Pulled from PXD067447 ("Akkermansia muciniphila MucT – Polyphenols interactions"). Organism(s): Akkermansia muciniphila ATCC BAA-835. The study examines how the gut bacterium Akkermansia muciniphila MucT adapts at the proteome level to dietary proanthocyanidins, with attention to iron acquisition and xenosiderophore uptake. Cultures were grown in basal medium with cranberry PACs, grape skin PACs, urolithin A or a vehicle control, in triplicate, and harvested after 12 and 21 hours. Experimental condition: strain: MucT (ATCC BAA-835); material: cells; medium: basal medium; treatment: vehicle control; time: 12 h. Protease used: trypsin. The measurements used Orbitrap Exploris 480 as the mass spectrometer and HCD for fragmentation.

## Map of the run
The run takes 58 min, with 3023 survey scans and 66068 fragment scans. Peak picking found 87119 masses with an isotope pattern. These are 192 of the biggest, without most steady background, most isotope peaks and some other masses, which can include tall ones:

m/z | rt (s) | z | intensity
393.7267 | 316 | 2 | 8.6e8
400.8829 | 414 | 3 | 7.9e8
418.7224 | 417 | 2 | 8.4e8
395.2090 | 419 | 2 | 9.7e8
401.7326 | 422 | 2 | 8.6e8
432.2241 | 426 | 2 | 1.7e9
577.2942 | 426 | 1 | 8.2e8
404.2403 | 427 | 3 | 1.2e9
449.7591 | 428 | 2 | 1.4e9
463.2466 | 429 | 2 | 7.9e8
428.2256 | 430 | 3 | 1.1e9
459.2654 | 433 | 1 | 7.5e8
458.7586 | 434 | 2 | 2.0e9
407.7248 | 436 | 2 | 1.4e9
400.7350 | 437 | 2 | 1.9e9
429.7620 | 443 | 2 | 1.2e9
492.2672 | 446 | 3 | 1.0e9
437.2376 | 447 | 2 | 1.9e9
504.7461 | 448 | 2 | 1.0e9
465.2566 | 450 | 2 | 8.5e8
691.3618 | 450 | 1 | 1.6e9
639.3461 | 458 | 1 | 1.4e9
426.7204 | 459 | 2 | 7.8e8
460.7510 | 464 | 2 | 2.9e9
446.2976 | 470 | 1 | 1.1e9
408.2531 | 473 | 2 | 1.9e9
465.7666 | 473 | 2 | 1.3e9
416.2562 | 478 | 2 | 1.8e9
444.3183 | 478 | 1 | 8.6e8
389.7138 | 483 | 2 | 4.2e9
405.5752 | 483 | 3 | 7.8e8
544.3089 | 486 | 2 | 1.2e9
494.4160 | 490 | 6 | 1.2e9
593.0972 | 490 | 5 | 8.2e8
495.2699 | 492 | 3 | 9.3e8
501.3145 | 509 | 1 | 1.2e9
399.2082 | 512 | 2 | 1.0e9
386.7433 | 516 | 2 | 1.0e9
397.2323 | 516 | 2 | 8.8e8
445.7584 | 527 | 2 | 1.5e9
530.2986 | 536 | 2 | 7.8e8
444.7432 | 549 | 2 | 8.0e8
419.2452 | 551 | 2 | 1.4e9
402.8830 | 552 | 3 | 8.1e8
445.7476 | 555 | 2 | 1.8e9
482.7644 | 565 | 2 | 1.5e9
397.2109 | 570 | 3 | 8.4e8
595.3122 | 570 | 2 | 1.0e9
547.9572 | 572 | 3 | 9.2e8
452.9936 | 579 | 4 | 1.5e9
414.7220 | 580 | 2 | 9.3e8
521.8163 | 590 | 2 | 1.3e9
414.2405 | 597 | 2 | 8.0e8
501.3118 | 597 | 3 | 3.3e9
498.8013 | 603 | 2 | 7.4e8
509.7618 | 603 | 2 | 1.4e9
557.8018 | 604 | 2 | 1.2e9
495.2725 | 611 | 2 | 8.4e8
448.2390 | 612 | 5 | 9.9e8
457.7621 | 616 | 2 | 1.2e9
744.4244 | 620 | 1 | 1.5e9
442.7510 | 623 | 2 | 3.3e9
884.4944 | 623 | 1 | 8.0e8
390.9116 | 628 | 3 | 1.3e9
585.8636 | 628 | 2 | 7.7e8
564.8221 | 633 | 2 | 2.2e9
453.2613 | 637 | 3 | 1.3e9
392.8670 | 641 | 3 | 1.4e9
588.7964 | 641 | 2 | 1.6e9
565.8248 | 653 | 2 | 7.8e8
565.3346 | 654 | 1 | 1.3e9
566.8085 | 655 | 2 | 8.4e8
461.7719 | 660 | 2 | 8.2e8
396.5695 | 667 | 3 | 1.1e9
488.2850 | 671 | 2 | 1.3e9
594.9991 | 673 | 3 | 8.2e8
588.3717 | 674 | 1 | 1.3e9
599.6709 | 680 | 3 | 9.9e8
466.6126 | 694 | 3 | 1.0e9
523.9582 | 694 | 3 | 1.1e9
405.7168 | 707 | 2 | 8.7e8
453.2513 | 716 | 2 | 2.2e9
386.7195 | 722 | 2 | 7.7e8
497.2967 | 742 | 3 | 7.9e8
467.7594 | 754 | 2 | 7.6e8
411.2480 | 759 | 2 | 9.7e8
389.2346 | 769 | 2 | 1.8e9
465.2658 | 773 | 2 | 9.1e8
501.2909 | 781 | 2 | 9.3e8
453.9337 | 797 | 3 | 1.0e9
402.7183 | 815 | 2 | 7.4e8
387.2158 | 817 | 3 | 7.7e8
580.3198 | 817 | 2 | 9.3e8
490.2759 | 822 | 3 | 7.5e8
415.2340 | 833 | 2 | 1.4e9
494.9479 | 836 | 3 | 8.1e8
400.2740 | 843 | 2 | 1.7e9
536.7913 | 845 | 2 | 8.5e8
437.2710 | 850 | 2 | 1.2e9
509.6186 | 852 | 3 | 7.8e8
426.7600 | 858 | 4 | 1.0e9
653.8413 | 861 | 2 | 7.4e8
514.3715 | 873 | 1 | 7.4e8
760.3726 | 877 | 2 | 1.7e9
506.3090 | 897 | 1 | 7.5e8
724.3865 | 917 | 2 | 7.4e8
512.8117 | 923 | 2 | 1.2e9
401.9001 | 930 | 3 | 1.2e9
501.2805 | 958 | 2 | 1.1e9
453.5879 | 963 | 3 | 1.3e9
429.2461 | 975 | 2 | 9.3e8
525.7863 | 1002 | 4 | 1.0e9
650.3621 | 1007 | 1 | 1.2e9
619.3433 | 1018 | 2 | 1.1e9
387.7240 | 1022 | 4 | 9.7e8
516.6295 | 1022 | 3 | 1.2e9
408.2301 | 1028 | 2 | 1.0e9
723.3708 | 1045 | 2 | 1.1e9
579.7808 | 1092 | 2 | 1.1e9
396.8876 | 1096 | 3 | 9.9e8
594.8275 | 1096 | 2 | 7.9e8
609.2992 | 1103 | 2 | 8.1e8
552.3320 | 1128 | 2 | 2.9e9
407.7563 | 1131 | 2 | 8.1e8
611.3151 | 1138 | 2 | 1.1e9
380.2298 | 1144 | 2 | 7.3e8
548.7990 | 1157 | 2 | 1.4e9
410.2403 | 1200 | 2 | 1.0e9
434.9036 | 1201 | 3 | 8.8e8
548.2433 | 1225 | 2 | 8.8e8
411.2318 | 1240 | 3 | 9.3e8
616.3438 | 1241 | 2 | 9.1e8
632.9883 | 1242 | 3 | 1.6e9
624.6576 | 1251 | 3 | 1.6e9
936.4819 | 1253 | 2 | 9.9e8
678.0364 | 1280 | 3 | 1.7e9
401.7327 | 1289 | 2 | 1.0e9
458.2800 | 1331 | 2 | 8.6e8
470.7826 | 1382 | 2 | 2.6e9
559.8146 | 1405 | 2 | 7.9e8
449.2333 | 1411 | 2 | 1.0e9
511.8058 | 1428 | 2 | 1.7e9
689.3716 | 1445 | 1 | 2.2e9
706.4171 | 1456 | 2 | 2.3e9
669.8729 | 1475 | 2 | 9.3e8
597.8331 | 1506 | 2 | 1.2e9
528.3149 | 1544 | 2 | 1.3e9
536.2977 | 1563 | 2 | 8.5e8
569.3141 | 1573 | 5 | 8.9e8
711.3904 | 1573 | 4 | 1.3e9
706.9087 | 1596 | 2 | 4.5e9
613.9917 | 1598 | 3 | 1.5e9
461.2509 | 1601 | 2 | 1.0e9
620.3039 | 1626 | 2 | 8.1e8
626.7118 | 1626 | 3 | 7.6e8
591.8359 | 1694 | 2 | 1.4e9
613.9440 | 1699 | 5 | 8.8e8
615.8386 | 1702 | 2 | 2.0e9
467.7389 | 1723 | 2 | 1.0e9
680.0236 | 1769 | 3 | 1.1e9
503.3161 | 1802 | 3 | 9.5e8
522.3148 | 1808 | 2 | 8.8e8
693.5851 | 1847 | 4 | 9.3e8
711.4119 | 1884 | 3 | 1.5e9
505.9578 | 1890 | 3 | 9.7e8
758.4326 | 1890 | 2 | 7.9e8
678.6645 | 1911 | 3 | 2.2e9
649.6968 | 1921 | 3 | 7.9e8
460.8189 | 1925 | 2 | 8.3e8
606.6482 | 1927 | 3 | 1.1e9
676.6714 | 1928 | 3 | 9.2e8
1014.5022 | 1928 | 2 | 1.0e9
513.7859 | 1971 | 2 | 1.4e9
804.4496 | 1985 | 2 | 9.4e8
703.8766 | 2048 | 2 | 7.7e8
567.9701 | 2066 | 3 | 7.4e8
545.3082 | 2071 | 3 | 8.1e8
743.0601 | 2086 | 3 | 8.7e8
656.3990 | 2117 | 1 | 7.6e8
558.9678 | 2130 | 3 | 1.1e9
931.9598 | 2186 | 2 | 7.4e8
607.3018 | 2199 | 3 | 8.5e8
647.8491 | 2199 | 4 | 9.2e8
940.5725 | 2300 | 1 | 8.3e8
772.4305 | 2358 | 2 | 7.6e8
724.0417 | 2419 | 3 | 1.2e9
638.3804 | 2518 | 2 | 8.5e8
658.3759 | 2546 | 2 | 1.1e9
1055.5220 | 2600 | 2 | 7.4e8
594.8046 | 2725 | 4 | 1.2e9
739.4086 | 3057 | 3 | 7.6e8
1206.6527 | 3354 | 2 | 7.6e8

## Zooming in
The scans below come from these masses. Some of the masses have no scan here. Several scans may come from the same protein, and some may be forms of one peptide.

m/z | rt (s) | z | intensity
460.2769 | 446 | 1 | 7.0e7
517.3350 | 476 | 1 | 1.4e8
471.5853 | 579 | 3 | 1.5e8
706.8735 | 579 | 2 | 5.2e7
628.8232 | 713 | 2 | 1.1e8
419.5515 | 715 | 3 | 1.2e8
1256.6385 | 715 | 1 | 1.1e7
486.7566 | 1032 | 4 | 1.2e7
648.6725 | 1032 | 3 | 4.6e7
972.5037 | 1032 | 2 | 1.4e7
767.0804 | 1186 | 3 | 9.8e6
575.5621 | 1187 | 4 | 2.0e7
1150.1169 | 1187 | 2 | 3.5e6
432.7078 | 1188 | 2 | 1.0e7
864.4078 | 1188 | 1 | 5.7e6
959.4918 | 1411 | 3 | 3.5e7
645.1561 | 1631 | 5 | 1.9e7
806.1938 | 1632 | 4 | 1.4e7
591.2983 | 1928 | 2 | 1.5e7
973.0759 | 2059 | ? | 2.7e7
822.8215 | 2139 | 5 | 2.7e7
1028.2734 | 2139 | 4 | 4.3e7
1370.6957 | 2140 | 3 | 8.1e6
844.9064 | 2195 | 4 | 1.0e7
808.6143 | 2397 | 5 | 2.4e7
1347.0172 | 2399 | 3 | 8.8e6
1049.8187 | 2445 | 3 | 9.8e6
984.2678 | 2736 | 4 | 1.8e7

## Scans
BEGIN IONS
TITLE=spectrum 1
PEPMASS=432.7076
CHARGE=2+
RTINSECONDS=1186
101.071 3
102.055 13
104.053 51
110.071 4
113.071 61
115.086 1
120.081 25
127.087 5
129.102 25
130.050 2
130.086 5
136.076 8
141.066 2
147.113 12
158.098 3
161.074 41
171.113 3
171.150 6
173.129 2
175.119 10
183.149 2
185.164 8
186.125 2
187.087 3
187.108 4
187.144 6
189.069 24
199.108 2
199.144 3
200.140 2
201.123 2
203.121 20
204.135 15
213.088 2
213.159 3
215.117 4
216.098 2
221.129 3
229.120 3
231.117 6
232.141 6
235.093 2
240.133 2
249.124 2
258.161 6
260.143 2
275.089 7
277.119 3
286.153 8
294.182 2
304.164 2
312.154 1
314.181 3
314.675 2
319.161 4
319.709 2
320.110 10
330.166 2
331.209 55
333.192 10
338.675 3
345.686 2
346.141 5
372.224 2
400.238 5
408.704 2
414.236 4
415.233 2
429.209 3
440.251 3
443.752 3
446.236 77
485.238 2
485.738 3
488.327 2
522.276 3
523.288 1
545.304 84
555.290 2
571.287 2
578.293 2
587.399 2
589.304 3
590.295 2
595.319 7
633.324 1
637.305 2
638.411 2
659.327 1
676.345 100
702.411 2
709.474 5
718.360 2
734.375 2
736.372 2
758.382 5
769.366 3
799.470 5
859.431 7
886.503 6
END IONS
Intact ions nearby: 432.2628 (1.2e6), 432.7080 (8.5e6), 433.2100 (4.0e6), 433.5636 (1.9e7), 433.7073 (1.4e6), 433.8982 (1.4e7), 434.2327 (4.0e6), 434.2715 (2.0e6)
Peptide: GMMVDVGR
Conf.: near certain
Other candidates: none
Annotation: imm M = 104.053, a(2) = 161.074, y(1) = 175.119, b(2) = 189.069, int. MV-CO = 203.121, int. MV = 231.117, y(2) = 232.141, y(3)-NH3 = 314.181, b(3) = 320.110, y(6)-NH3(2+) = 330.166, y(3) = 331.209, y(6)(2+) = 338.675, int. MVD = 346.141, y(4)-NH3 = 429.209, y(4) = 446.236, y(5) = 545.304, y(6) = 676.345

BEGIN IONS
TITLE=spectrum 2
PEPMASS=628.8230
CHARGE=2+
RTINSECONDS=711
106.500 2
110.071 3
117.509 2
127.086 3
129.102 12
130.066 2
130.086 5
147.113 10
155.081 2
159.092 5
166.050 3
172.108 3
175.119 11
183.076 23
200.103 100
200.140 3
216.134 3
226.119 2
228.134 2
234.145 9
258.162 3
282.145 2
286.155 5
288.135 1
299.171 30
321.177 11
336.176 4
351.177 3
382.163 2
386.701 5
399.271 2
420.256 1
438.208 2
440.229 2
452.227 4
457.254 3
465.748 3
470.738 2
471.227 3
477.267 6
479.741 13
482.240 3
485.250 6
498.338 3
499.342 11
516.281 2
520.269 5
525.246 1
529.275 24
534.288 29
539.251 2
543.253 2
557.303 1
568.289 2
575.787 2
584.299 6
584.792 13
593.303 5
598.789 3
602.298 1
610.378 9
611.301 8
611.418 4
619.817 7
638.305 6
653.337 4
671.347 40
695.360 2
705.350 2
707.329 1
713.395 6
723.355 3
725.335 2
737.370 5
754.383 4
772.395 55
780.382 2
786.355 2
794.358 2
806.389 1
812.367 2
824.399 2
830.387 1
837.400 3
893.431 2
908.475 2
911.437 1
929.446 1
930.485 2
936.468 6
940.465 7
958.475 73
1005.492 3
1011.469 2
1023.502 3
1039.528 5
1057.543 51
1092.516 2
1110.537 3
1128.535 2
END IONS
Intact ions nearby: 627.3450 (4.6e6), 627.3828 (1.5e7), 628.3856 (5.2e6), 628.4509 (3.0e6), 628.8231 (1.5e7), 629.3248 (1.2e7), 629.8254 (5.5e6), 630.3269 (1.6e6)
Peptide: AQVWTHGGVSSK
Conf.: near certain
Other candidates: none
Annotation: imm H = 110.071, y(1)-H2O = 129.102, y(1)-NH3 = 130.086, y(1) = 147.113, imm W = 159.092, a(2) = 172.108, b(2)-NH3 = 183.076, b(2) = 200.103, int. QV-CO = 200.140, y(2)-H2O = 216.134, int. QV = 228.134, y(2) = 234.145, int. VW-CO = 258.162, b(3)-NH3 = 282.145, int. VW = 286.155, int. WT = 288.135, b(3) = 299.171, y(3) = 321.177, y(7)(2+) = 336.176, int. HGGV = 351.177, y(8)(2+) = 386.701, a(4) = 457.254, y(9)-H2O(2+) = 470.738, y(9)-NH3(2+) = 471.227, y(5) = 477.267, y(9)(2+) = 479.741, b(4) = 485.250, y(6)-H2O = 516.281, y(10)-H2O(2+) = 520.269, y(10)(2+) = 529.275, y(6) = 534.288, b(5)-H2O = 568.289, y(11)-H2O(2+) = 584.299, y(11)-NH3(2+) = 584.792, y(11)(2+) = 593.303, p-H2O(2+) = 619.817, y(7)-H2O = 653.337, y(7) = 671.347, a(6) = 695.360, b(6)-H2O = 705.350, b(6) = 723.355, y(8)-H2O = 754.383, y(8) = 772.395, b(7) = 780.382, b(8) = 837.400, a(9) = 908.475, b(9) = 936.468, y(9)-H2O = 940.465, y(9) = 958.475, b(10)-H2O = 1005.492, b(10) = 1023.502, y(10)-H2O = 1039.528, y(10) = 1057.543, b(11)-H2O = 1092.516, b(11) = 1110.537

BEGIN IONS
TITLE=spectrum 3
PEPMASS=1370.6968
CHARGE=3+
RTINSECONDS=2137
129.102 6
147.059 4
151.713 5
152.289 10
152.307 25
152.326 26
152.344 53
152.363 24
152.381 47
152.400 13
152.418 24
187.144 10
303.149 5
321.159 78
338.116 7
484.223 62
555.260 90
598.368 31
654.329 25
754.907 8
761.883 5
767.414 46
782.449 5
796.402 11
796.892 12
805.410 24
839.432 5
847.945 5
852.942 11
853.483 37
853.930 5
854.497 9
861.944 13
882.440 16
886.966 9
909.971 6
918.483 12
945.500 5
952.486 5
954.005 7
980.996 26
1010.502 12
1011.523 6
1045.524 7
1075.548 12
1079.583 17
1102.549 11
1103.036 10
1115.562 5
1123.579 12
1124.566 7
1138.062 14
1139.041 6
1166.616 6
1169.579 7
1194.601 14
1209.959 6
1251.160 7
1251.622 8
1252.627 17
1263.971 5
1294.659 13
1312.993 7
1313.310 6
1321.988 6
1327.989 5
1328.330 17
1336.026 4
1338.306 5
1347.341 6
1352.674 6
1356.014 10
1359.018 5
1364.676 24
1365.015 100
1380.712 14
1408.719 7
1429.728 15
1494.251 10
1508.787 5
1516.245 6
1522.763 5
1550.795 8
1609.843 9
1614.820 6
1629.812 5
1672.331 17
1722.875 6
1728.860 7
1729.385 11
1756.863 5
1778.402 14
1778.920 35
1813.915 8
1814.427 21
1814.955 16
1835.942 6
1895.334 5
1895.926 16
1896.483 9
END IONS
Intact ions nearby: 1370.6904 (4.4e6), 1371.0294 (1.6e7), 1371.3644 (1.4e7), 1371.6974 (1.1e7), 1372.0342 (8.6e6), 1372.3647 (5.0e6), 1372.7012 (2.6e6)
Peptide: TIGAVRPSAPESQNNSLLANEGMYTKKELQDLVAYC[Propionamide]K
Conf.: likely
Other candidates: none
Annotation: y(1)-H2O = 129.102, a(2) = 187.144, y(2)-H2O = 303.149, y(2) = 321.159, int. YC[Propionamide] = 338.116, y(3) = 484.223, y(4) = 555.260, b(6) = 598.368, y(5) = 654.329, y(12)(2+) = 754.907, b(15)(2+) = 761.883, y(6) = 767.414, b(8) = 782.449, b(16)-H2O(2+) = 796.402, b(16)-NH3(2+) = 796.892, b(16)(2+) = 805.410, b(17)-H2O(2+) = 852.942, b(9) = 853.483, b(17)(2+) = 861.944, y(7) = 882.440, y(14)(2+) = 886.966, b(18)-NH3(2+) = 909.971, b(18)(2+) = 918.483, b(19)-NH3(2+) = 945.500, y(15)(2+) = 952.486, b(19)(2+) = 954.005, y(16)(2+) = 980.996, y(8) = 1010.502, y(17)(2+) = 1045.524, b(21)(2+) = 1075.548, b(11) = 1079.583, y(18)(2+) = 1102.549, y(9) = 1123.579, y(19)(2+) = 1138.062, b(12) = 1166.616, b(23)(2+) = 1169.579, y(20)(2+) = 1194.601, y(21)(2+) = 1251.160, y(10) = 1252.627, b(13) = 1294.659, p-H2O(3+) = 1364.676, p-NH3(3+) = 1365.015, y(11) = 1380.712, b(14) = 1408.719, b(27)(2+) = 1429.728, b(28)(2+) = 1494.251, y(26)(2+) = 1516.245, b(15) = 1522.763, b(29)(2+) = 1550.795, y(13) = 1609.843, b(30)(2+) = 1614.820, b(31)(2+) = 1672.331, b(17) = 1722.875, b(32)(2+) = 1728.860, y(31)(2+) = 1756.863, b(33)(2+) = 1778.402, b(34)(2+) = 1813.915, b(34)(2+) iso1 = 1814.427, b(18) = 1835.942

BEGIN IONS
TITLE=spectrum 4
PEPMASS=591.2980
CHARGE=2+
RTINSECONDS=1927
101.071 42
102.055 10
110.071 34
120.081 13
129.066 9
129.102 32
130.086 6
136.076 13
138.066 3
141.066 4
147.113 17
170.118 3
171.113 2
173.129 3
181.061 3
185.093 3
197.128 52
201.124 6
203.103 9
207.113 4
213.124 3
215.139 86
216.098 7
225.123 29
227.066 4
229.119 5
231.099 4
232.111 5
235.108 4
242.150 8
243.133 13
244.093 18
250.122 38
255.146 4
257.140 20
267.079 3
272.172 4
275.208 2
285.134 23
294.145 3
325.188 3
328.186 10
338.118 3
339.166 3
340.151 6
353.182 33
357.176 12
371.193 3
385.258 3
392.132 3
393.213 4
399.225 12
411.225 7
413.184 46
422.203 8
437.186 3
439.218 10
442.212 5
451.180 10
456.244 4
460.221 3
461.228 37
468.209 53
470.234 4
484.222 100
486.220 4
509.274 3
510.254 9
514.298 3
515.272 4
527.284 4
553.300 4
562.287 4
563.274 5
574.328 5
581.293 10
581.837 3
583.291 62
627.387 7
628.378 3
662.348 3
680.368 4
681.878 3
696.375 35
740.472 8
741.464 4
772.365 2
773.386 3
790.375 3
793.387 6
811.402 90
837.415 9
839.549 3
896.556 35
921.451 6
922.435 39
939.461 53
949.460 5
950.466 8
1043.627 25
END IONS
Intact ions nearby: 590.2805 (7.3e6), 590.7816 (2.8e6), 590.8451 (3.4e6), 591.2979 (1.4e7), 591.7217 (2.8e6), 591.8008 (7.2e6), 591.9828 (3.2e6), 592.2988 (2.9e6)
Peptide: ELQDLVAYCK
Conf.: near certain
Other candidates: none
Annotation: imm Q = 101.071, a(1) = 102.055, y(1)-H2O = 129.102, y(1)-NH3 = 130.086, imm Y = 136.076, y(1) = 147.113, int. VA = 171.113, int. DL-CO = 201.124, int. AY-CO = 207.113, a(2) = 215.139, int. QD-CO = 216.098, b(2)-H2O = 225.123, int. DL = 229.119, y(2)-H2O = 232.111, int. AY = 235.108, int. LQ = 242.150, b(2) = 243.133, int. QD = 244.093, y(2) = 250.122, int. YC = 267.079, int. DLV = 328.186, int. AYC = 338.118, b(3)-H2O = 353.182, int. LQD = 357.176, b(3) = 371.193, int. DLVA = 399.225, y(3) = 413.184, int. VAYC = 437.186, int. QDLV = 456.244, y(8)-H2O(2+) = 461.228, b(4)-H2O = 468.209, y(8)(2+) = 470.234, y(4) = 484.222, b(4) = 486.220, b(5)-H2O = 581.293, y(5) = 583.291, b(6)-H2O = 680.368, y(6) = 696.375, y(7)-H2O = 793.387, y(7) = 811.402, y(8)-H2O = 921.451, y(8)-NH3 = 922.435, y(8) = 939.461

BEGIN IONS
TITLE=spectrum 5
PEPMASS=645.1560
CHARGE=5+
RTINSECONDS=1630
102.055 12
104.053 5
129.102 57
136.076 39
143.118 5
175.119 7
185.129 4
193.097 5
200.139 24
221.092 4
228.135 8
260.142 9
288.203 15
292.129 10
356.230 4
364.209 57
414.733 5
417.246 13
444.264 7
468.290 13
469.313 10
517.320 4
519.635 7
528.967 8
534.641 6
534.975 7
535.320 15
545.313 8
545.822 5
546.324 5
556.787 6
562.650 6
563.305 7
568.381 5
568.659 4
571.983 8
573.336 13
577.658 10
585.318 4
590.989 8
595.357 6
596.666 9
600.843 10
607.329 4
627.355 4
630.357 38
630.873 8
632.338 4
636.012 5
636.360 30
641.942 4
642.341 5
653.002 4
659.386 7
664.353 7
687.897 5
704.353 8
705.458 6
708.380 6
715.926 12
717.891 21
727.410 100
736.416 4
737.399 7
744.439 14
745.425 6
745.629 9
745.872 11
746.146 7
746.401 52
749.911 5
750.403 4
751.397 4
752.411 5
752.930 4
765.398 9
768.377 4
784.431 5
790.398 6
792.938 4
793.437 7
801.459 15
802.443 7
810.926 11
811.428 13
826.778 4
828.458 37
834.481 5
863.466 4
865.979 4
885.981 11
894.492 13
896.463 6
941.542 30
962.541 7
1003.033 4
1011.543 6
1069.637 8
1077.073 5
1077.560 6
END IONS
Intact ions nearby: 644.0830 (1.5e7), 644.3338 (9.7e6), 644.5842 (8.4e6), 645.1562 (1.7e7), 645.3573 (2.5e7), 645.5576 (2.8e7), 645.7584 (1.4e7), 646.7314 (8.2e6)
Peptide: NLKIVHEQKVAGLGNEGYAMKLTPGGVELR
Conf.: near certain
Other candidates: none
Annotation: imm E = 102.055, imm M = 104.053, imm Y = 136.076, y(1) = 175.119, int. GY-CO = 193.097, a(2) = 200.139, int. GY = 221.092, b(2) = 228.135, int. MK = 260.142, y(2) = 288.203, int. GYA = 292.129, b(3) = 356.230, y(7)(2+) = 364.209, y(8)(2+) = 414.733, y(3) = 417.246, int. AMKL = 444.264, b(4) = 469.313, b(15)(3+) = 534.641, b(15)(3+) iso1 = 534.975, y(10)(2+) = 535.320, b(9)(2+) = 545.822, b(9)(2+) iso1 = 546.324, b(5) = 568.381, y(5) = 573.336, b(16)(3+) = 577.658, b(10)(2+) = 595.357, b(17)(3+) = 596.666, y(11)(2+) = 600.843, y(12)-H2O(2+) = 627.355, y(6) = 630.357, b(11)(2+) = 630.873, y(12)(2+) = 636.360, b(12)(2+) = 659.386, b(13)(2+) = 715.926, y(13)(2+) = 717.891, y(7) = 727.410, y(14)-H2O(2+) = 737.399, b(14)(2+) = 744.439, y(14)(2+) = 746.401, b(15)(2+) = 801.459, y(15)(2+) = 810.926, y(8)-NH3 = 811.428, y(8) = 828.458, b(7) = 834.481, b(16)(2+) = 865.979, b(17)-NH3(2+) = 885.981, b(17)(2+) = 894.492, y(17)(2+) = 896.463, y(9) = 941.542, b(8) = 962.541, b(19)-NH3(2+) = 1003.033, b(19)(2+) = 1011.543, y(10) = 1069.637, b(20)(2+) = 1077.073

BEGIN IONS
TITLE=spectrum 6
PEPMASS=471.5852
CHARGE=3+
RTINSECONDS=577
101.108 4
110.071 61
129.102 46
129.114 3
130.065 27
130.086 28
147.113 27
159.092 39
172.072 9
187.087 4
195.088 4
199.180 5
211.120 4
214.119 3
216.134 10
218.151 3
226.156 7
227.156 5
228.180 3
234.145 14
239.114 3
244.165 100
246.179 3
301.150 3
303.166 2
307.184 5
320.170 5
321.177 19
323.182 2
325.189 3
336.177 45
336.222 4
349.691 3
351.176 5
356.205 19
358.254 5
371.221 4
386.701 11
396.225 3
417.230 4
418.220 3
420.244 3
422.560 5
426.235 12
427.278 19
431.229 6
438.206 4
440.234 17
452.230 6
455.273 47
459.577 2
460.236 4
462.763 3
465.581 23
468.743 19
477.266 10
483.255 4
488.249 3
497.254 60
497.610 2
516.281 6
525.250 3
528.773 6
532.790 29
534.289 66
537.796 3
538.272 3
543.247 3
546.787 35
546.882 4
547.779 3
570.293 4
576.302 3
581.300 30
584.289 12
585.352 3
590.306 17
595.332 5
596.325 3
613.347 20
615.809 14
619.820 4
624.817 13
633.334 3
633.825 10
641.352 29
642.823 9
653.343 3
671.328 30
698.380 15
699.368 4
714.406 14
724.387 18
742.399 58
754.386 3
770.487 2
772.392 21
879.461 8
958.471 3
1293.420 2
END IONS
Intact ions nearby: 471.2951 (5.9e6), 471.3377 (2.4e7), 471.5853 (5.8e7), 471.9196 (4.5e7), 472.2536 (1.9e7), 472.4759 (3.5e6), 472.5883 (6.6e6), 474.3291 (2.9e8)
Relative to scan 2, the neutral mass is about 156.10 Da heavier. Recurring here: scan 2's y(2), y(3), y(5), y(6), y(7)(2+), y(8), y(8)(2+) and y(9). Moved by the same mass: that scan's b(2) to 356.205 (b(3) here), b(3) to 455.273 (b(4) here), b(4) to 641.352 (b(5) here), b(6) to 879.461 (b(7) here).
Peptide: RAQVWTHGGVSSK
Conf.: near certain
Other candidates: none
Annotation: imm K = 101.108, imm H = 110.071, y(1)-H2O = 129.102, a(1) = 129.114, y(1)-NH3 = 130.086, y(1) = 147.113, imm W = 159.092, int. HG = 195.088, b(2)-NH3 = 211.120, int. GGV = 214.119, y(2)-H2O = 216.134, y(2) = 234.145, int. TH = 239.114, int. GGVS = 301.150, y(3)-H2O = 303.166, y(3) = 321.177, y(7)(2+) = 336.177, int. HGGV = 351.176, b(3) = 356.205, y(8)(2+) = 386.701, y(4) = 420.244, a(4) = 427.278, b(7)-H2O(2+) = 431.229, b(7)(2+) = 440.234, b(4) = 455.273, y(5)-NH3 = 460.236, p-H2O(3+) = 465.581, b(8)(2+) = 468.743, y(5) = 477.266, b(9)-H2O(2+) = 488.249, b(9)(2+) = 497.254, y(6)-H2O = 516.281, y(6) = 534.289, b(10)-NH3(2+) = 538.272, b(10)(2+) = 546.787, b(11)-H2O(2+) = 581.300, b(11)(2+) = 590.306, y(12)-H2O(2+) = 619.820, b(12)-H2O(2+) = 624.817, b(12)(2+) = 633.825, b(5) = 641.352, y(7)-H2O = 653.343, a(6) = 714.406, b(6)-H2O = 724.387, b(6) = 742.399, y(8)-H2O = 754.386, y(8) = 772.392, b(7) = 879.461, y(9) = 958.471

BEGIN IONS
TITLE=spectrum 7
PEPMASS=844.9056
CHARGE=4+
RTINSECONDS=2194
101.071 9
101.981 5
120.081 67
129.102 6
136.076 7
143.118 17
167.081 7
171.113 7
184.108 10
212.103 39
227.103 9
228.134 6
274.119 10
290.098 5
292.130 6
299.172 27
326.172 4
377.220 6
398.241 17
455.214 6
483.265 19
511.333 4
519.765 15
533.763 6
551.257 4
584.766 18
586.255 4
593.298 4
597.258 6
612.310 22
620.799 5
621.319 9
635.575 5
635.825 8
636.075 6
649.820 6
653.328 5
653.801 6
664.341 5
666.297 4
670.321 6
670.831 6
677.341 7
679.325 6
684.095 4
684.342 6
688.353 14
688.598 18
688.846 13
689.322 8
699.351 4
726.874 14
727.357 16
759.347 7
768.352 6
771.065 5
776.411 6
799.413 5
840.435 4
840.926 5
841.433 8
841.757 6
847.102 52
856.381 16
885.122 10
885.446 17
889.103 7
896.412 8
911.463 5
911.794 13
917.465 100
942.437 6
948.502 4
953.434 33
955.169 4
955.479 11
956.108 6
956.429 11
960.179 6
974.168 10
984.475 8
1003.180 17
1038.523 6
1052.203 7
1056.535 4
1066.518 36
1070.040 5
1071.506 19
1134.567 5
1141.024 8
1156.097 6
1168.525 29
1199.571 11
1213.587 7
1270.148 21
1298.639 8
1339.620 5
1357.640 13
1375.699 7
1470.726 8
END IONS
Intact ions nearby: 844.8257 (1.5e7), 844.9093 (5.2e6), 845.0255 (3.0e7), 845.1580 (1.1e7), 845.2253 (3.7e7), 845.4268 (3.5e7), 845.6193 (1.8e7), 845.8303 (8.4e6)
Peptide: GIQVLPEVEMPGHNMALAASYPEFC[Propionamide]CNTKR
Conf.: toss-up
Other candidates: none
Annotation: imm Q = 101.071, imm F = 120.081, imm Y = 136.076, a(2) = 143.118, b(2) = 171.113, b(3) = 299.172, b(4) = 398.241, b(5) = 511.333, y(9)(2+) = 584.766, y(5) = 621.319, y(10)(2+) = 666.297, y(7) = 942.437, b(9)-NH3 = 948.502, y(25)(3+) = 956.108, y(20)(2+) = 1141.024, y(9) = 1168.525

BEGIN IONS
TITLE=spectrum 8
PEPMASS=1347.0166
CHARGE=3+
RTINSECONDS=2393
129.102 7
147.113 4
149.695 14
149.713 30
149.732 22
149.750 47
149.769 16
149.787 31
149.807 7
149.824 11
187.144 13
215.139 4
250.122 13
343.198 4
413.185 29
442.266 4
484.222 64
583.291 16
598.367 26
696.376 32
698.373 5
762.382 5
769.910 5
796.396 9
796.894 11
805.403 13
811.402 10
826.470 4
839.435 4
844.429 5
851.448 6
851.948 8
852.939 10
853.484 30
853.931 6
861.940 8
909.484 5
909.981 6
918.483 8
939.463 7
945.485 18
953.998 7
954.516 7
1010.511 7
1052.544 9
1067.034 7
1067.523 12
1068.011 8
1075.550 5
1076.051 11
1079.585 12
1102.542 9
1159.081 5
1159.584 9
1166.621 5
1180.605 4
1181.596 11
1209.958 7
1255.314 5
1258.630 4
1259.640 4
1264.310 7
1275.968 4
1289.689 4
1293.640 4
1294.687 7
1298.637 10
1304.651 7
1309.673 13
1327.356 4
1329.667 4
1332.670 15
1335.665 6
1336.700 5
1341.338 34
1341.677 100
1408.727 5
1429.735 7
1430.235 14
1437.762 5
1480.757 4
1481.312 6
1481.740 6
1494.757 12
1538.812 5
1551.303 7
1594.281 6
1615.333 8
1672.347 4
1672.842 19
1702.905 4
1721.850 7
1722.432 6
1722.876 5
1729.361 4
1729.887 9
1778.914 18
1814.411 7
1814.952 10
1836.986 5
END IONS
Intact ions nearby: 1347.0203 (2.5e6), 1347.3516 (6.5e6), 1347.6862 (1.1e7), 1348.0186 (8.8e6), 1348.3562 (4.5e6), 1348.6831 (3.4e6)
Relative to scan 4, this peptide measures about 2857.45 Da heavier. Recurring here: scan 4's y(1), y(2), y(3), y(4), y(5), y(6), y(7) and y(8).
Peptide: TIGAVRPSAPESQNNSLLANEGMYTKKELQDLVAYCK
Conf.: near certain
Other candidates: none
Annotation: y(1)-H2O = 129.102, y(1) = 147.113, a(2) = 187.144, b(2) = 215.139, y(2) = 250.122, b(4) = 343.198, y(3) = 413.185, b(5) = 442.266, y(4) = 484.222, y(5) = 583.291, b(6) = 598.367, y(6) = 696.376, y(13)(2+) = 769.910, b(16)-H2O(2+) = 796.396, b(16)-NH3(2+) = 796.894, b(16)(2+) = 805.403, y(7) = 811.402, y(14)(2+) = 851.448, y(14)(2+) iso1 = 851.948, b(17)-H2O(2+) = 852.939, b(9) = 853.484, b(17)(2+) = 861.940, b(18)-H2O(2+) = 909.484, b(18)-NH3(2+) = 909.981, b(18)(2+) = 918.483, y(8) = 939.463, y(16)(2+) = 945.485, b(19)(2+) = 953.998, y(9) = 1052.544, y(18)(2+) = 1067.034, b(21)(2+) = 1075.550, b(21)(2+) iso1 = 1076.051, b(11) = 1079.585, y(19)(2+) = 1102.542, y(20)(2+) = 1159.081, y(20)(2+) iso1 = 1159.584, b(12) = 1166.621, y(10) = 1181.596, b(13) = 1294.687, y(11) = 1309.673, p-NH3(3+) = 1341.338, p-NH3(3+) iso1 = 1341.677, b(14) = 1408.727, b(27)(2+) = 1429.735, b(27)(2+) iso1 = 1430.235, y(12) = 1437.762, y(13) = 1538.812, b(31)(2+) = 1672.347, b(17) = 1722.876

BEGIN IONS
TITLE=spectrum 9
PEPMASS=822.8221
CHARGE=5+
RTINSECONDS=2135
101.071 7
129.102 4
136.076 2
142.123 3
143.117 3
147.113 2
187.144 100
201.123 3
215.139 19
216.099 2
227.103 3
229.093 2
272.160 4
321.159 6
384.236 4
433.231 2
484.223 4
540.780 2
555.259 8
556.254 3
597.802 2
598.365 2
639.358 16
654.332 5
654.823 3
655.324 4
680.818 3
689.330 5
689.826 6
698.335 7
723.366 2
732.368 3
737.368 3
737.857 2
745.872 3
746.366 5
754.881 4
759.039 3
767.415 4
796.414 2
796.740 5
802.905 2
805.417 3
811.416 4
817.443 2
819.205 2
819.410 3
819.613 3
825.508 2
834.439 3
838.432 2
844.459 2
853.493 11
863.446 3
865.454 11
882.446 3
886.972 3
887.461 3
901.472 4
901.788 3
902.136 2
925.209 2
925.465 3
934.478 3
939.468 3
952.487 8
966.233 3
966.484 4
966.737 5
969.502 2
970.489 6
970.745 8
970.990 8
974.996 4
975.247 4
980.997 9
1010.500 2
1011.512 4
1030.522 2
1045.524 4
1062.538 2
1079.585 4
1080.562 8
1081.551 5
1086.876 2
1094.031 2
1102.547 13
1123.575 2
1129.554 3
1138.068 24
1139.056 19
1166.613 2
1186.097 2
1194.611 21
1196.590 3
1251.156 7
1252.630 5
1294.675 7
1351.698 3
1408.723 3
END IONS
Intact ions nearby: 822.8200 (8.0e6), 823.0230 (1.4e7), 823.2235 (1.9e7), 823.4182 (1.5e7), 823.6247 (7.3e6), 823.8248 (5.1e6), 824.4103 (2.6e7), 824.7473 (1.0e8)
Relative to scan 8, the neutral mass is about 71.05 Da heavier. Recurring here: scan 8's b(2), b(6), b(9), b(11), b(12), b(13), b(14) and y(1). Moved by the same mass: that scan's y(2) to 321.159, y(3) to 484.223, y(4) to 555.259, y(5) to 654.332, y(6) to 767.415.
Peptide: TIGAVRPSAPESQNNSLLANEGMYTKKELQDLVAYC[Propionamide]K
Conf.: very likely
Other candidates: none
Annotation: imm Q = 101.071, y(1)-H2O = 129.102, imm Y = 136.076, y(1) = 147.113, a(2) = 187.144, int. SL = 201.123, b(2) = 215.139, int. SQ = 216.099, int. PE = 227.103, int. NN = 229.093, b(3) = 272.160, y(2) = 321.159, int. GAVR = 384.236, y(3) = 484.223, y(4) = 555.259, b(6) = 598.365, y(5) = 654.332, y(19)(3+) = 759.039, y(6) = 767.415, y(20)(3+) = 796.740, p-H2O(5+) = 819.205, p-NH3(5+) = 819.410, p-NH3(5+) iso1 = 819.613, y(21)(3+) = 834.439, b(9) = 853.493, y(22)(3+) = 863.446, y(7) = 882.446, y(14)(2+) = 886.972, y(23)(3+) = 901.472, y(24)(3+) = 939.468, y(15)(2+) = 952.487, y(16)(2+) = 980.997, y(8) = 1010.500, y(17)(2+) = 1045.524, b(11) = 1079.585, y(18)-NH3(2+) = 1094.031, y(18)(2+) = 1102.547, y(9) = 1123.575, y(19)-NH3(2+) = 1129.554, y(19)(2+) = 1138.068, b(12) = 1166.613, y(20)-NH3(2+) = 1186.097, y(20)(2+) = 1194.611, y(21)(2+) = 1251.156, y(10) = 1252.630, b(13) = 1294.675, y(23)(2+) = 1351.698, b(14) = 1408.723

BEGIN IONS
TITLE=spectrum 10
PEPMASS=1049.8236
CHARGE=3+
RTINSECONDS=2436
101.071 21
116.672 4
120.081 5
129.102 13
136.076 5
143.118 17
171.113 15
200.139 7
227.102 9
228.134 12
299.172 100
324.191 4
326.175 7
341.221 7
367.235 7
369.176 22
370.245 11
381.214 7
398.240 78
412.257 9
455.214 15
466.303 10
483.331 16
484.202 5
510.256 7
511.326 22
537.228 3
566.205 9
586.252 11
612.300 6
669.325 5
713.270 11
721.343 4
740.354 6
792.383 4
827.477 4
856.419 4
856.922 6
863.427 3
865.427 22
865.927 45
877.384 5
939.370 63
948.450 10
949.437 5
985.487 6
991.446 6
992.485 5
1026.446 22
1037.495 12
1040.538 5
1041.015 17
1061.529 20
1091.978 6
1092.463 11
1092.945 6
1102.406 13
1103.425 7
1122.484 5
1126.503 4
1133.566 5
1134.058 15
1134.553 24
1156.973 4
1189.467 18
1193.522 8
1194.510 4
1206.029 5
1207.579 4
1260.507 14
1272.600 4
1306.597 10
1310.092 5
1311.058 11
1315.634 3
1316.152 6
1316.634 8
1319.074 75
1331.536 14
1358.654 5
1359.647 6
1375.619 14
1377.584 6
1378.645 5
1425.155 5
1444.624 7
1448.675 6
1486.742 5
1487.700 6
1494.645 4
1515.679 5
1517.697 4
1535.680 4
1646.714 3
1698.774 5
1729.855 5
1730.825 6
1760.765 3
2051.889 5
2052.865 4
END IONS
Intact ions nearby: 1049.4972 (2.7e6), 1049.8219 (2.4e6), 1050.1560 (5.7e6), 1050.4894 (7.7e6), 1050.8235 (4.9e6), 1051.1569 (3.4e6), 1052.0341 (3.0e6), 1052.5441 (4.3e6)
Peptide: GIQVLPEVEMPGHNMALAAS[Dehydrated]YP[Oxidation]EFCCNTK
Conf.: toss-up
Other candidates: none
Annotation: imm Q = 101.071, imm F = 120.081, y(1)-H2O = 129.102, imm Y = 136.076, a(2) = 143.118, b(2) = 171.113, int. QV-CO = 200.139, int. PE = 227.102, int. QV = 228.134, b(3) = 299.172, int. PEV = 326.175, int. IQV = 341.221, a(4) = 370.245, b(4)-NH3 = 381.214, b(4) = 398.240, int. PEVE = 455.214, a(5) = 483.331, b(5) = 511.326, int. PGHNM = 537.228, y(8)-H2O = 939.370, y(19)(2+) = 1026.446, y(20)(2+) = 1091.978, y(9)-NH3 = 1103.425, y(10) = 1189.467, y(22)(2+) = 1206.029, y(11) = 1260.507, y(24)(2+) = 1319.074, y(12) = 1331.536, y(25)(2+) = 1375.619, y(26)(2+) = 1425.155, y(13) = 1444.624, y(14) = 1515.679, y(15) = 1646.714, y(16) = 1760.765, y(19) = 2051.889

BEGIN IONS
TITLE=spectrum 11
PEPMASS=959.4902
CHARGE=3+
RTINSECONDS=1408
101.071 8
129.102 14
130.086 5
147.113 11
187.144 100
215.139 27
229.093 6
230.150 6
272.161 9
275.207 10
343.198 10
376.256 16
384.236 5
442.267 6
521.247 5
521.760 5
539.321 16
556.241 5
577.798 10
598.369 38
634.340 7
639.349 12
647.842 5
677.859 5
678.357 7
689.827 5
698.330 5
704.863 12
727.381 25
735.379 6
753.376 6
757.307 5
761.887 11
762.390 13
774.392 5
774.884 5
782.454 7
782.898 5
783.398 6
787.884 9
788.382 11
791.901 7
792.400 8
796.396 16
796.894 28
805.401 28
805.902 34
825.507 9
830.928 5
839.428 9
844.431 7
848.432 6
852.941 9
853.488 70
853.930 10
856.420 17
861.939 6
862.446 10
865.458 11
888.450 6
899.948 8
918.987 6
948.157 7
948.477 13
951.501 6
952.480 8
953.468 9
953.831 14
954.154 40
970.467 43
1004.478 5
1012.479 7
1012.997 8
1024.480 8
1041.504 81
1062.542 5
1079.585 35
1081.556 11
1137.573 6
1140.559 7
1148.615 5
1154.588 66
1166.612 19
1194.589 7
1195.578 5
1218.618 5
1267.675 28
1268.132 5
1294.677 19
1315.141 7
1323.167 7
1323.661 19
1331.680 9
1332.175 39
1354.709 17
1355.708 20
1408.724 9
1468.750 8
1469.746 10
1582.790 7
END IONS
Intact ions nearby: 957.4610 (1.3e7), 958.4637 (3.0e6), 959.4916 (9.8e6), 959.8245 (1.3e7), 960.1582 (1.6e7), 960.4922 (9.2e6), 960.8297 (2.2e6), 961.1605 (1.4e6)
Compared with scan 8, this peptide measures about 1162.58 Da lighter. Shared peaks include that scan's b(9), b(11), b(12), b(13), b(14), b(16)(2+), b(17)(2+) and y(1). Shifted by that mass, divided by the ion's charge: scan 8's y(20)(2+) to 577.798 (y(10)(2+) here).
Peptide: TIGAVRPSAPESQNNSLLANEGMYTKK
Conf.: near certain
Other candidates: none
Annotation: imm Q = 101.071, y(1)-H2O = 129.102, y(1)-NH3 = 130.086, y(1) = 147.113, a(2) = 187.144, b(2) = 215.139, int. NN = 229.093, int. TK = 230.150, b(3) = 272.161, y(2) = 275.207, b(4) = 343.198, y(3) = 376.256, int. GAVR = 384.236, b(5) = 442.267, y(4) = 539.321, y(10)(2+) = 577.798, b(6) = 598.369, y(11)(2+) = 634.340, b(13)(2+) = 647.842, y(12)(2+) = 677.859, y(12)(2+) iso1 = 678.357, b(14)(2+) = 704.863, y(6) = 727.381, b(15)-NH3(2+) = 753.376, b(15)(2+) = 761.887, b(15)(2+) iso1 = 762.390, b(8) = 782.454, y(14)-H2O(2+) = 782.898, y(14)-H2O(2+) iso1 = 783.398, y(14)(2+) = 791.901, y(14)(2+) iso1 = 792.400, b(16)-H2O(2+) = 796.396, b(16)-NH3(2+) = 796.894, b(16)(2+) = 805.401, b(16)(2+) iso1 = 805.902, b(17)-H2O(2+) = 852.941, b(9) = 853.488, y(7) = 856.420, b(17)(2+) = 861.939, b(17)(2+) iso1 = 862.446, y(8) = 970.467, y(9)-NH3 = 1024.480, y(9) = 1041.504, b(11) = 1079.585, b(12)-H2O = 1148.615, y(10) = 1154.588, b(12) = 1166.612, y(11) = 1267.675, b(13) = 1294.677, y(12) = 1354.709, y(12) iso1 = 1355.708, b(14) = 1408.724, y(13) = 1468.750, y(13) iso1 = 1469.746, y(14) = 1582.790

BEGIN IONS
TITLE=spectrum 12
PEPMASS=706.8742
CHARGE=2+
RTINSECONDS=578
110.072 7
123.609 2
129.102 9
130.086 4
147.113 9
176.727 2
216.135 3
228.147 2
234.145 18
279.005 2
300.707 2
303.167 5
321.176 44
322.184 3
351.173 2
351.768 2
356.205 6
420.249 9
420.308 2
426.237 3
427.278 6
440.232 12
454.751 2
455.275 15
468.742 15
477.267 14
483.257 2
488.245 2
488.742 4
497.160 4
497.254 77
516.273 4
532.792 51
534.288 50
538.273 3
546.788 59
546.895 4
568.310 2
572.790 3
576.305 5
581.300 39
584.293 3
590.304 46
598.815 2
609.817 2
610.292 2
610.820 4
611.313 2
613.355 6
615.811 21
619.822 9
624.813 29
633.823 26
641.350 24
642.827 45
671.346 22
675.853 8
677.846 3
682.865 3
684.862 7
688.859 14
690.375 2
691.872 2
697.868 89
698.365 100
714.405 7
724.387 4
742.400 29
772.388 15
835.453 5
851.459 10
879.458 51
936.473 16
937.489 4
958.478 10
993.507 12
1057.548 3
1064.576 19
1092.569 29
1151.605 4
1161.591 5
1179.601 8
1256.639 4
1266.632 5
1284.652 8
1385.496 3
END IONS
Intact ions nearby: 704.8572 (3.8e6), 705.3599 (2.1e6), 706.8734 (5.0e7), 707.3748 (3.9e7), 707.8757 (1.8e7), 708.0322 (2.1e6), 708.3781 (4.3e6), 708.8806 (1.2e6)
Same neutral mass as scan 6, in a different charge state and at about the same time. Shared peaks include that scan's y(1), y(2), y(3), y(4), y(5), y(6), y(8) and y(9).
Peptide: RAQVWTHGGVSSK
Conf.: near certain
Other candidates: none
Annotation: imm H = 110.072, y(1)-H2O = 129.102, y(1)-NH3 = 130.086, y(1) = 147.113, y(2)-H2O = 216.135, b(2) = 228.147, y(2) = 234.145, y(3)-H2O = 303.167, y(3) = 321.176, b(3) = 356.205, y(4) = 420.249, a(4) = 427.278, b(7)(2+) = 440.232, b(4) = 455.275, b(8)(2+) = 468.742, y(5) = 477.267, b(9)-H2O(2+) = 488.245, b(9)-NH3(2+) = 488.742, b(9)(2+) = 497.254, y(6)-H2O = 516.273, y(6) = 534.288, b(10)-NH3(2+) = 538.273, b(10)(2+) = 546.788, b(11)-H2O(2+) = 581.300, y(11)-H2O(2+) = 584.293, b(11)(2+) = 590.304, a(5) = 613.355, y(12)-H2O(2+) = 619.822, b(12)-H2O(2+) = 624.813, b(12)(2+) = 633.823, b(5) = 641.350, y(7) = 671.346, p-H2O(2+) = 697.868, p-NH3(2+) = 698.365, a(6) = 714.405, b(6)-H2O = 724.387, b(6) = 742.400, y(8) = 772.388, a(7) = 851.459, b(7) = 879.458, b(8) = 936.473, y(9) = 958.478, b(9) = 993.507, y(10) = 1057.548, a(10) = 1064.576, b(10) = 1092.569, a(11) = 1151.605, b(11)-H2O = 1161.591, b(11) = 1179.601, y(12) = 1256.639, b(12) = 1266.632

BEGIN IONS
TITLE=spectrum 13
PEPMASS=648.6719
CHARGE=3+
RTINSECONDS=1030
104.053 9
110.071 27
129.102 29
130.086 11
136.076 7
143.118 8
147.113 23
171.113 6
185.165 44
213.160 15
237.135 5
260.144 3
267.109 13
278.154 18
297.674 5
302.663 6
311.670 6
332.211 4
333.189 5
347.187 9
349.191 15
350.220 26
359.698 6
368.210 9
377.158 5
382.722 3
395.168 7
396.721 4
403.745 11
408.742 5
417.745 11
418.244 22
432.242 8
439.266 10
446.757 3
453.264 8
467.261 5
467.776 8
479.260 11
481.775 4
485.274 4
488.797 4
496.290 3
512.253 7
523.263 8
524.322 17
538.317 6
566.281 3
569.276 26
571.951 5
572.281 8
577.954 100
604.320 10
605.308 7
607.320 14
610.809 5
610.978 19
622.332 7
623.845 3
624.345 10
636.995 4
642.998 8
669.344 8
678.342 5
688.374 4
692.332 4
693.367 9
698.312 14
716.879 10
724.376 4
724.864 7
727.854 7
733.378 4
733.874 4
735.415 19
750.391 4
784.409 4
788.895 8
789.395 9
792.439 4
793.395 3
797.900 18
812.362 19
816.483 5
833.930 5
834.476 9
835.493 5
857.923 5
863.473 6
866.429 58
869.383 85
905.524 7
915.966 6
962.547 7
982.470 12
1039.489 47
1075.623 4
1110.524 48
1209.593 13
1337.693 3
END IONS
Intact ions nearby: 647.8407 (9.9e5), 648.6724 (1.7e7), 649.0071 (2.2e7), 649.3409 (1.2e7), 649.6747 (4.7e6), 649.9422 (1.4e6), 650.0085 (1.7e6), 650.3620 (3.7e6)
Peptide: IVHEQKVAGLGNEGYAMK
Conf.: near certain
Other candidates: none
Annotation: imm M = 104.053, imm H = 110.071, y(1)-H2O = 129.102, y(1)-NH3 = 130.086, imm Y = 136.076, int. VA-CO = 143.118, y(1) = 147.113, int. VA = 171.113, a(2) = 185.165, b(2) = 213.160, int. VH = 237.135, y(2)-H2O = 260.144, int. HE = 267.109, y(2) = 278.154, b(3)-H2O = 332.211, y(3) = 349.191, b(3) = 350.220, b(6)-NH3(2+) = 359.698, b(6)(2+) = 368.210, int. HEQ-H2O = 377.158, int. HEQ = 395.168, b(7)-H2O(2+) = 408.742, b(7)(2+) = 417.745, b(8)(2+) = 453.264, b(4) = 479.260, b(9)(2+) = 481.775, int. EQKV = 485.274, y(4) = 512.253, int. HEQK = 523.263, b(10)(2+) = 538.317, y(5) = 569.276, y(16)(3+) = 577.954, b(5) = 607.320, y(17)(3+) = 610.978, b(12)(2+) = 623.845, p-NH3(3+) = 642.998, y(13)(2+) = 669.344, b(13)(2+) = 688.374, y(6) = 698.312, b(14)(2+) = 716.879, y(14)-H2O(2+) = 724.376, y(14)-NH3(2+) = 724.864, y(14)(2+) = 733.378, y(14)(2+) iso1 = 733.874, b(6) = 735.415, y(15)-H2O(2+) = 788.895, y(15)-H2O(2+) iso1 = 789.395, y(15)(2+) = 797.900, y(7) = 812.362, b(16)(2+) = 833.930, b(7) = 834.476, y(16)-NH3(2+) = 857.923, y(16)(2+) = 866.429, y(8) = 869.383, b(8) = 905.524, y(17)(2+) = 915.966, b(9) = 962.547, y(9) = 982.470, y(10) = 1039.489, b(10) = 1075.623, y(11) = 1110.524, y(12) = 1209.593, y(13) = 1337.693

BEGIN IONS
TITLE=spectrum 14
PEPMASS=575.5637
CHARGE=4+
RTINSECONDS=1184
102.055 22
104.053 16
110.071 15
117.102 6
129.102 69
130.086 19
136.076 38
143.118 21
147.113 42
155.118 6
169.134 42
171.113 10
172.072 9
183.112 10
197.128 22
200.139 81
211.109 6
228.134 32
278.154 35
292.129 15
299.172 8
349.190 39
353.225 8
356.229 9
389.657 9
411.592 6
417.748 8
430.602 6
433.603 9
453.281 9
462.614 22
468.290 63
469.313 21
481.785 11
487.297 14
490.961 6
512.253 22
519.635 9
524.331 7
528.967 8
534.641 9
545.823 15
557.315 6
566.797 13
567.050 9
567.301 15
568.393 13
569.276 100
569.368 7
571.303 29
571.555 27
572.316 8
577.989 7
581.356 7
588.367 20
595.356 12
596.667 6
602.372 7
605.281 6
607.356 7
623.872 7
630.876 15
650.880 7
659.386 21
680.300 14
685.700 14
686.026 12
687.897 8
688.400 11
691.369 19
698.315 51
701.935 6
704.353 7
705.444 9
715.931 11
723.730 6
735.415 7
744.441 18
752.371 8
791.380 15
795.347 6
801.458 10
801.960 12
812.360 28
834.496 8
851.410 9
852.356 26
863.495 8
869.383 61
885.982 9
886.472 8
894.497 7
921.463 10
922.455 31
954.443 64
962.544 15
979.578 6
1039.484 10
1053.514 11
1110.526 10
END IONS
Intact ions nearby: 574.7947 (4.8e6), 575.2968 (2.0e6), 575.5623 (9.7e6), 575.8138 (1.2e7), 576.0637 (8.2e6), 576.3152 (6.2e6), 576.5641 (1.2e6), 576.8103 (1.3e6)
Relative to scan 13, this peptide measures about 355.23 Da heavier. The peaks in common include that scan's y(3), y(4), y(5), y(6), y(7), y(8), y(10) and y(11). Shifted by that mass, divided by the ion's charge: scan 13's b(3) to 705.444 (b(6) here), b(5) to 962.544 (b(8) here), b(6)(2+) to 545.823 (b(9)(2+) here), b(7)(2+) to 595.356 (b(10)(2+) here), b(8)(2+) to 630.876 (b(11)(2+) here).
Peptide: NLKIVHEQKVAGLGNEGYAMK
Conf.: near certain
Other candidates: none
Annotation: imm E = 102.055, imm M = 104.053, imm H = 110.071, y(1)-H2O = 129.102, y(1)-NH3 = 130.086, imm Y = 136.076, int. VA-CO = 143.118, y(1) = 147.113, int. VA = 171.113, int. GN = 172.072, a(2) = 200.139, b(2)-NH3 = 211.109, b(2) = 228.134, y(2) = 278.154, int. GYA = 292.129, int. AGLG = 299.172, y(3) = 349.190, b(6)(2+) = 353.225, b(3) = 356.229, b(7)(2+) = 417.748, b(4) = 469.313, y(4) = 512.253, b(15)(3+) = 534.641, b(9)(2+) = 545.823, y(5) = 569.276, p-NH3(4+) = 571.303, p-NH3(4+) iso1 = 571.555, b(10)(2+) = 595.356, b(17)(3+) = 596.667, b(11)(2+) = 630.876, b(12)-NH3(2+) = 650.880, b(12)(2+) = 659.386, y(6)-H2O = 680.300, y(19)(3+) = 691.369, y(6) = 698.315, b(6) = 705.444, b(13)(2+) = 715.931, b(14)(2+) = 744.441, b(15)(2+) = 801.458, b(15)(2+) iso1 = 801.960, y(7) = 812.360, y(8)-NH3 = 852.356, y(8) = 869.383, b(17)-NH3(2+) = 885.982, b(17)(2+) = 894.497, b(8) = 962.544, y(10) = 1039.484, y(11) = 1110.526

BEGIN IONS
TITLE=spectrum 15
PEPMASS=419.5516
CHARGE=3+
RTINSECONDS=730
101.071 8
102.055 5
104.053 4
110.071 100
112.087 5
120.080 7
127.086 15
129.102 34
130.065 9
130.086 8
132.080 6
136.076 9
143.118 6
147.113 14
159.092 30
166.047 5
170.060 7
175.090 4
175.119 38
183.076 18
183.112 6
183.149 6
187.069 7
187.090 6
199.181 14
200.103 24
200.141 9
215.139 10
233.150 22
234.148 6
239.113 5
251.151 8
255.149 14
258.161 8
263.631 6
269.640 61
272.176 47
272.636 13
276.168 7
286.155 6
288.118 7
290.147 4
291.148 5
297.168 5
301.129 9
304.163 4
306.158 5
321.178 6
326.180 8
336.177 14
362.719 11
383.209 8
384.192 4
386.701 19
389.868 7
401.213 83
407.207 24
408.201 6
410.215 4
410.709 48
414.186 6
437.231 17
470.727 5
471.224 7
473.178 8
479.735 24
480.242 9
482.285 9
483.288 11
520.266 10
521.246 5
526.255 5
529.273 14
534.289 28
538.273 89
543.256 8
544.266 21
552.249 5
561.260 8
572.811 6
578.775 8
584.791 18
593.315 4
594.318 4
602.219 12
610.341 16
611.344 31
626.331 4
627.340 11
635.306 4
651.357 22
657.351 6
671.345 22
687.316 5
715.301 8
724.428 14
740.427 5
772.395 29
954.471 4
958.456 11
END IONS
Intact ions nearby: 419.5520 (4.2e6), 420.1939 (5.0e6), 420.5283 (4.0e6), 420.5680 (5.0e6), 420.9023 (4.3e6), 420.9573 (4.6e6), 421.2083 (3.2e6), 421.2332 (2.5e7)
The same neutral mass as scan 2, in a different charge state and at about the same time. The peaks in common include that scan's y(3), y(6), y(7), y(7)(2+), y(8), y(8)(2+), y(9)(2+) and y(10)(2+).
Peptide: AQVWTHGGVSSK
Conf.: near certain
Other candidates: none
Annotation: imm Q = 101.071, imm H = 110.071, y(1)-H2O = 129.102, y(1)-NH3 = 130.086, y(1) = 147.113, imm W = 159.092, b(2)-NH3 = 183.076, b(2) = 200.103, y(2) = 234.148, y(3) = 321.178, y(7)(2+) = 336.177, y(8)(2+) = 386.701, y(9)-H2O(2+) = 470.727, y(9)-NH3(2+) = 471.224, y(9)(2+) = 479.735, y(10)-H2O(2+) = 520.266, y(10)(2+) = 529.273, y(6) = 534.289, y(11)-NH3(2+) = 584.791, y(7) = 671.345, y(8) = 772.395
Probably co-isolated: HYGDELHTMR (3+), giving y(1) = 175.119, b(2) = 301.129, y(2) = 306.158, y(3) = 407.207, b(4) = 473.178, y(4) = 544.266, b(5) = 602.219, y(5) = 657.351, b(6) = 715.301

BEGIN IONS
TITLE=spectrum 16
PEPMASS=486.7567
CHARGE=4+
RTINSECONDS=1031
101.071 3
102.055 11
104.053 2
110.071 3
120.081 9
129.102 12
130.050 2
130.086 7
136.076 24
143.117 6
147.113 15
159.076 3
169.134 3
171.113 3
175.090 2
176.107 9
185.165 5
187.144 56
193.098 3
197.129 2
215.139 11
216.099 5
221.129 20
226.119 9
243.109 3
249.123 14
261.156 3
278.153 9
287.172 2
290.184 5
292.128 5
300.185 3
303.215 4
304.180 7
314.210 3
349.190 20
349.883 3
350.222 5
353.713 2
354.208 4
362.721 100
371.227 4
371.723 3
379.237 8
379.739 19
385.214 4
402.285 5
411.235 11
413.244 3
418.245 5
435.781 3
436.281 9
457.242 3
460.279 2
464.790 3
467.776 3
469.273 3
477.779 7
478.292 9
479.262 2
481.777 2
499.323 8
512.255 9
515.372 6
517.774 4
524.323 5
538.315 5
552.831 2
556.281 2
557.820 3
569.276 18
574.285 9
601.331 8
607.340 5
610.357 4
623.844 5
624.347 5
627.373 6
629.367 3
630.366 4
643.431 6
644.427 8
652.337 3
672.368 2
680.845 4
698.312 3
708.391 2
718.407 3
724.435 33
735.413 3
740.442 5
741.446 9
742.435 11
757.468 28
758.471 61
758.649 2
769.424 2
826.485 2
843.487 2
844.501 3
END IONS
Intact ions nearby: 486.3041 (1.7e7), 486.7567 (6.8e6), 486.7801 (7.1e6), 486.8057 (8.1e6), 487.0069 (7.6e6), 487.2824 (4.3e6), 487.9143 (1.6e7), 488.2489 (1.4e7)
The same neutral mass as scan 13, in a different charge state and at about the same time. The peaks in common include that scan's b(10)(2+), b(12)(2+), y(1), y(2), y(3), y(4), y(5) and y(6).
Peptide: IVHEQKVAGLGNEGYAMK
Conf.: near certain
Other candidates: none
Annotation: imm Q = 101.071, imm E = 102.055, imm M = 104.053, imm H = 110.071, y(1)-H2O = 129.102, y(1)-NH3 = 130.086, imm Y = 136.076, y(1) = 147.113, a(2) = 185.165, y(2) = 278.153, y(3) = 349.190, b(3) = 350.222, b(4) = 479.262, b(9)(2+) = 481.777, y(4) = 512.255, b(10)(2+) = 538.315, b(16)(3+) = 556.281, b(11)-H2O(2+) = 557.820, y(5) = 569.276, b(12)(2+) = 623.844, b(12)(2+) iso1 = 624.347, y(6) = 698.312, b(6) = 735.413

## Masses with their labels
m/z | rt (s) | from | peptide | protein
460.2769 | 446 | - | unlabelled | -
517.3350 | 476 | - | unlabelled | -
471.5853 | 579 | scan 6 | RAQVWTHGGVSSK | beta-N-acetylhexosaminidase (B2UQX3)
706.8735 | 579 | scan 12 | RAQVWTHGGVSSK | beta-N-acetylhexosaminidase (B2UQX3)
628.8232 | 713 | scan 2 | AQVWTHGGVSSK | beta-N-acetylhexosaminidase (B2UQX3)
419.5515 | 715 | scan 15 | AQVWTHGGVSSK | beta-N-acetylhexosaminidase (B2UQX3)
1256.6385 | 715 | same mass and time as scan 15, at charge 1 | AQVWTHGGVSSK | beta-N-acetylhexosaminidase (B2UQX3)
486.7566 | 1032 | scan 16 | IVHEQKVAGLGNEGYAMK | beta-N-acetylhexosaminidase (B2UQX3)
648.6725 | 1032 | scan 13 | IVHEQKVAGLGNEGYAMK | beta-N-acetylhexosaminidase (B2UQX3)
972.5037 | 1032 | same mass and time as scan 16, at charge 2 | IVHEQKVAGLGNEGYAMK | beta-N-acetylhexosaminidase (B2UQX3)
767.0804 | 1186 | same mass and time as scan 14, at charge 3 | NLKIVHEQKVAGLGNEGYAMK | beta-N-acetylhexosaminidase (B2UQX3)
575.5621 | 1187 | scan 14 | NLKIVHEQKVAGLGNEGYAMK | beta-N-acetylhexosaminidase (B2UQX3)
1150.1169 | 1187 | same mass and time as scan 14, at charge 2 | NLKIVHEQKVAGLGNEGYAMK | beta-N-acetylhexosaminidase (B2UQX3)
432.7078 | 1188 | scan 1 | GMMVDVGR | beta-N-acetylhexosaminidase (B2UQX3)
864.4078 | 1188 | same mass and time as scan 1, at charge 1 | GMMVDVGR | beta-N-acetylhexosaminidase (B2UQX3)
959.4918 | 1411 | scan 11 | TIGAVRPSAPESQNNSLLANEGMYTKK | beta-N-acetylhexosaminidase (B2UQX3)
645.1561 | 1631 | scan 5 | NLKIVHEQKVAGLGNEGYAMKLTPGGVELR | beta-N-acetylhexosaminidase (B2UQX3)
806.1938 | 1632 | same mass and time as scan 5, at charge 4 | NLKIVHEQKVAGLGNEGYAMKLTPGGVELR | beta-N-acetylhexosaminidase (B2UQX3)
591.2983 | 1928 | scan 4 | ELQDLVAYCK | beta-N-acetylhexosaminidase (B2UQX3)
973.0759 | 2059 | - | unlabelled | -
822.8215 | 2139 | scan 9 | TIGAVRPSAPESQNNSLLANEGMYTKKELQDLVAYC[Propionamide]K | beta-N-acetylhexosaminidase (B2UQX3)
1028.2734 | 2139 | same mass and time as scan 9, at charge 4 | TIGAVRPSAPESQNNSLLANEGMYTKKELQDLVAYC[Propionamide]K | beta-N-acetylhexosaminidase (B2UQX3)
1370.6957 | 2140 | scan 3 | TIGAVRPSAPESQNNSLLANEGMYTKKELQDLVAYC[Propionamide]K (uncertain) | beta-N-acetylhexosaminidase (B2UQX3), if the peptide is right
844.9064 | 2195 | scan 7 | GIQVLPEVEMPGHNMALAASYPEFC[Propionamide]CNTKR (only a guess) | beta-N-acetylhexosaminidase (B2UQX3), if the peptide is right
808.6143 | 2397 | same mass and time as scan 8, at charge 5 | TIGAVRPSAPESQNNSLLANEGMYTKKELQDLVAYCK | beta-N-acetylhexosaminidase (B2UQX3)
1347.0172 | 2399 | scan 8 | TIGAVRPSAPESQNNSLLANEGMYTKKELQDLVAYCK | beta-N-acetylhexosaminidase (B2UQX3)
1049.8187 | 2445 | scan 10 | GIQVLPEVEMPGHNMALAAS[Dehydrated]YP[Oxidation]EFCCNTK (only a guess) | beta-N-acetylhexosaminidase (B2UQX3), if the peptide is right
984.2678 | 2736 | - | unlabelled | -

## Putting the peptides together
- Scans 1, 2, 4, 5, 6, 8, 9, 11, 12, 13, 14, 15 and 16: 9 peptides of beta-N-acetylhexosaminidase (Amuc_1032, B2UQX3). These scans cover residues 40-69, 112-119, 164-200 and 232-244 of its 518 residues. Scans 3, 7 and 10 may belong here too.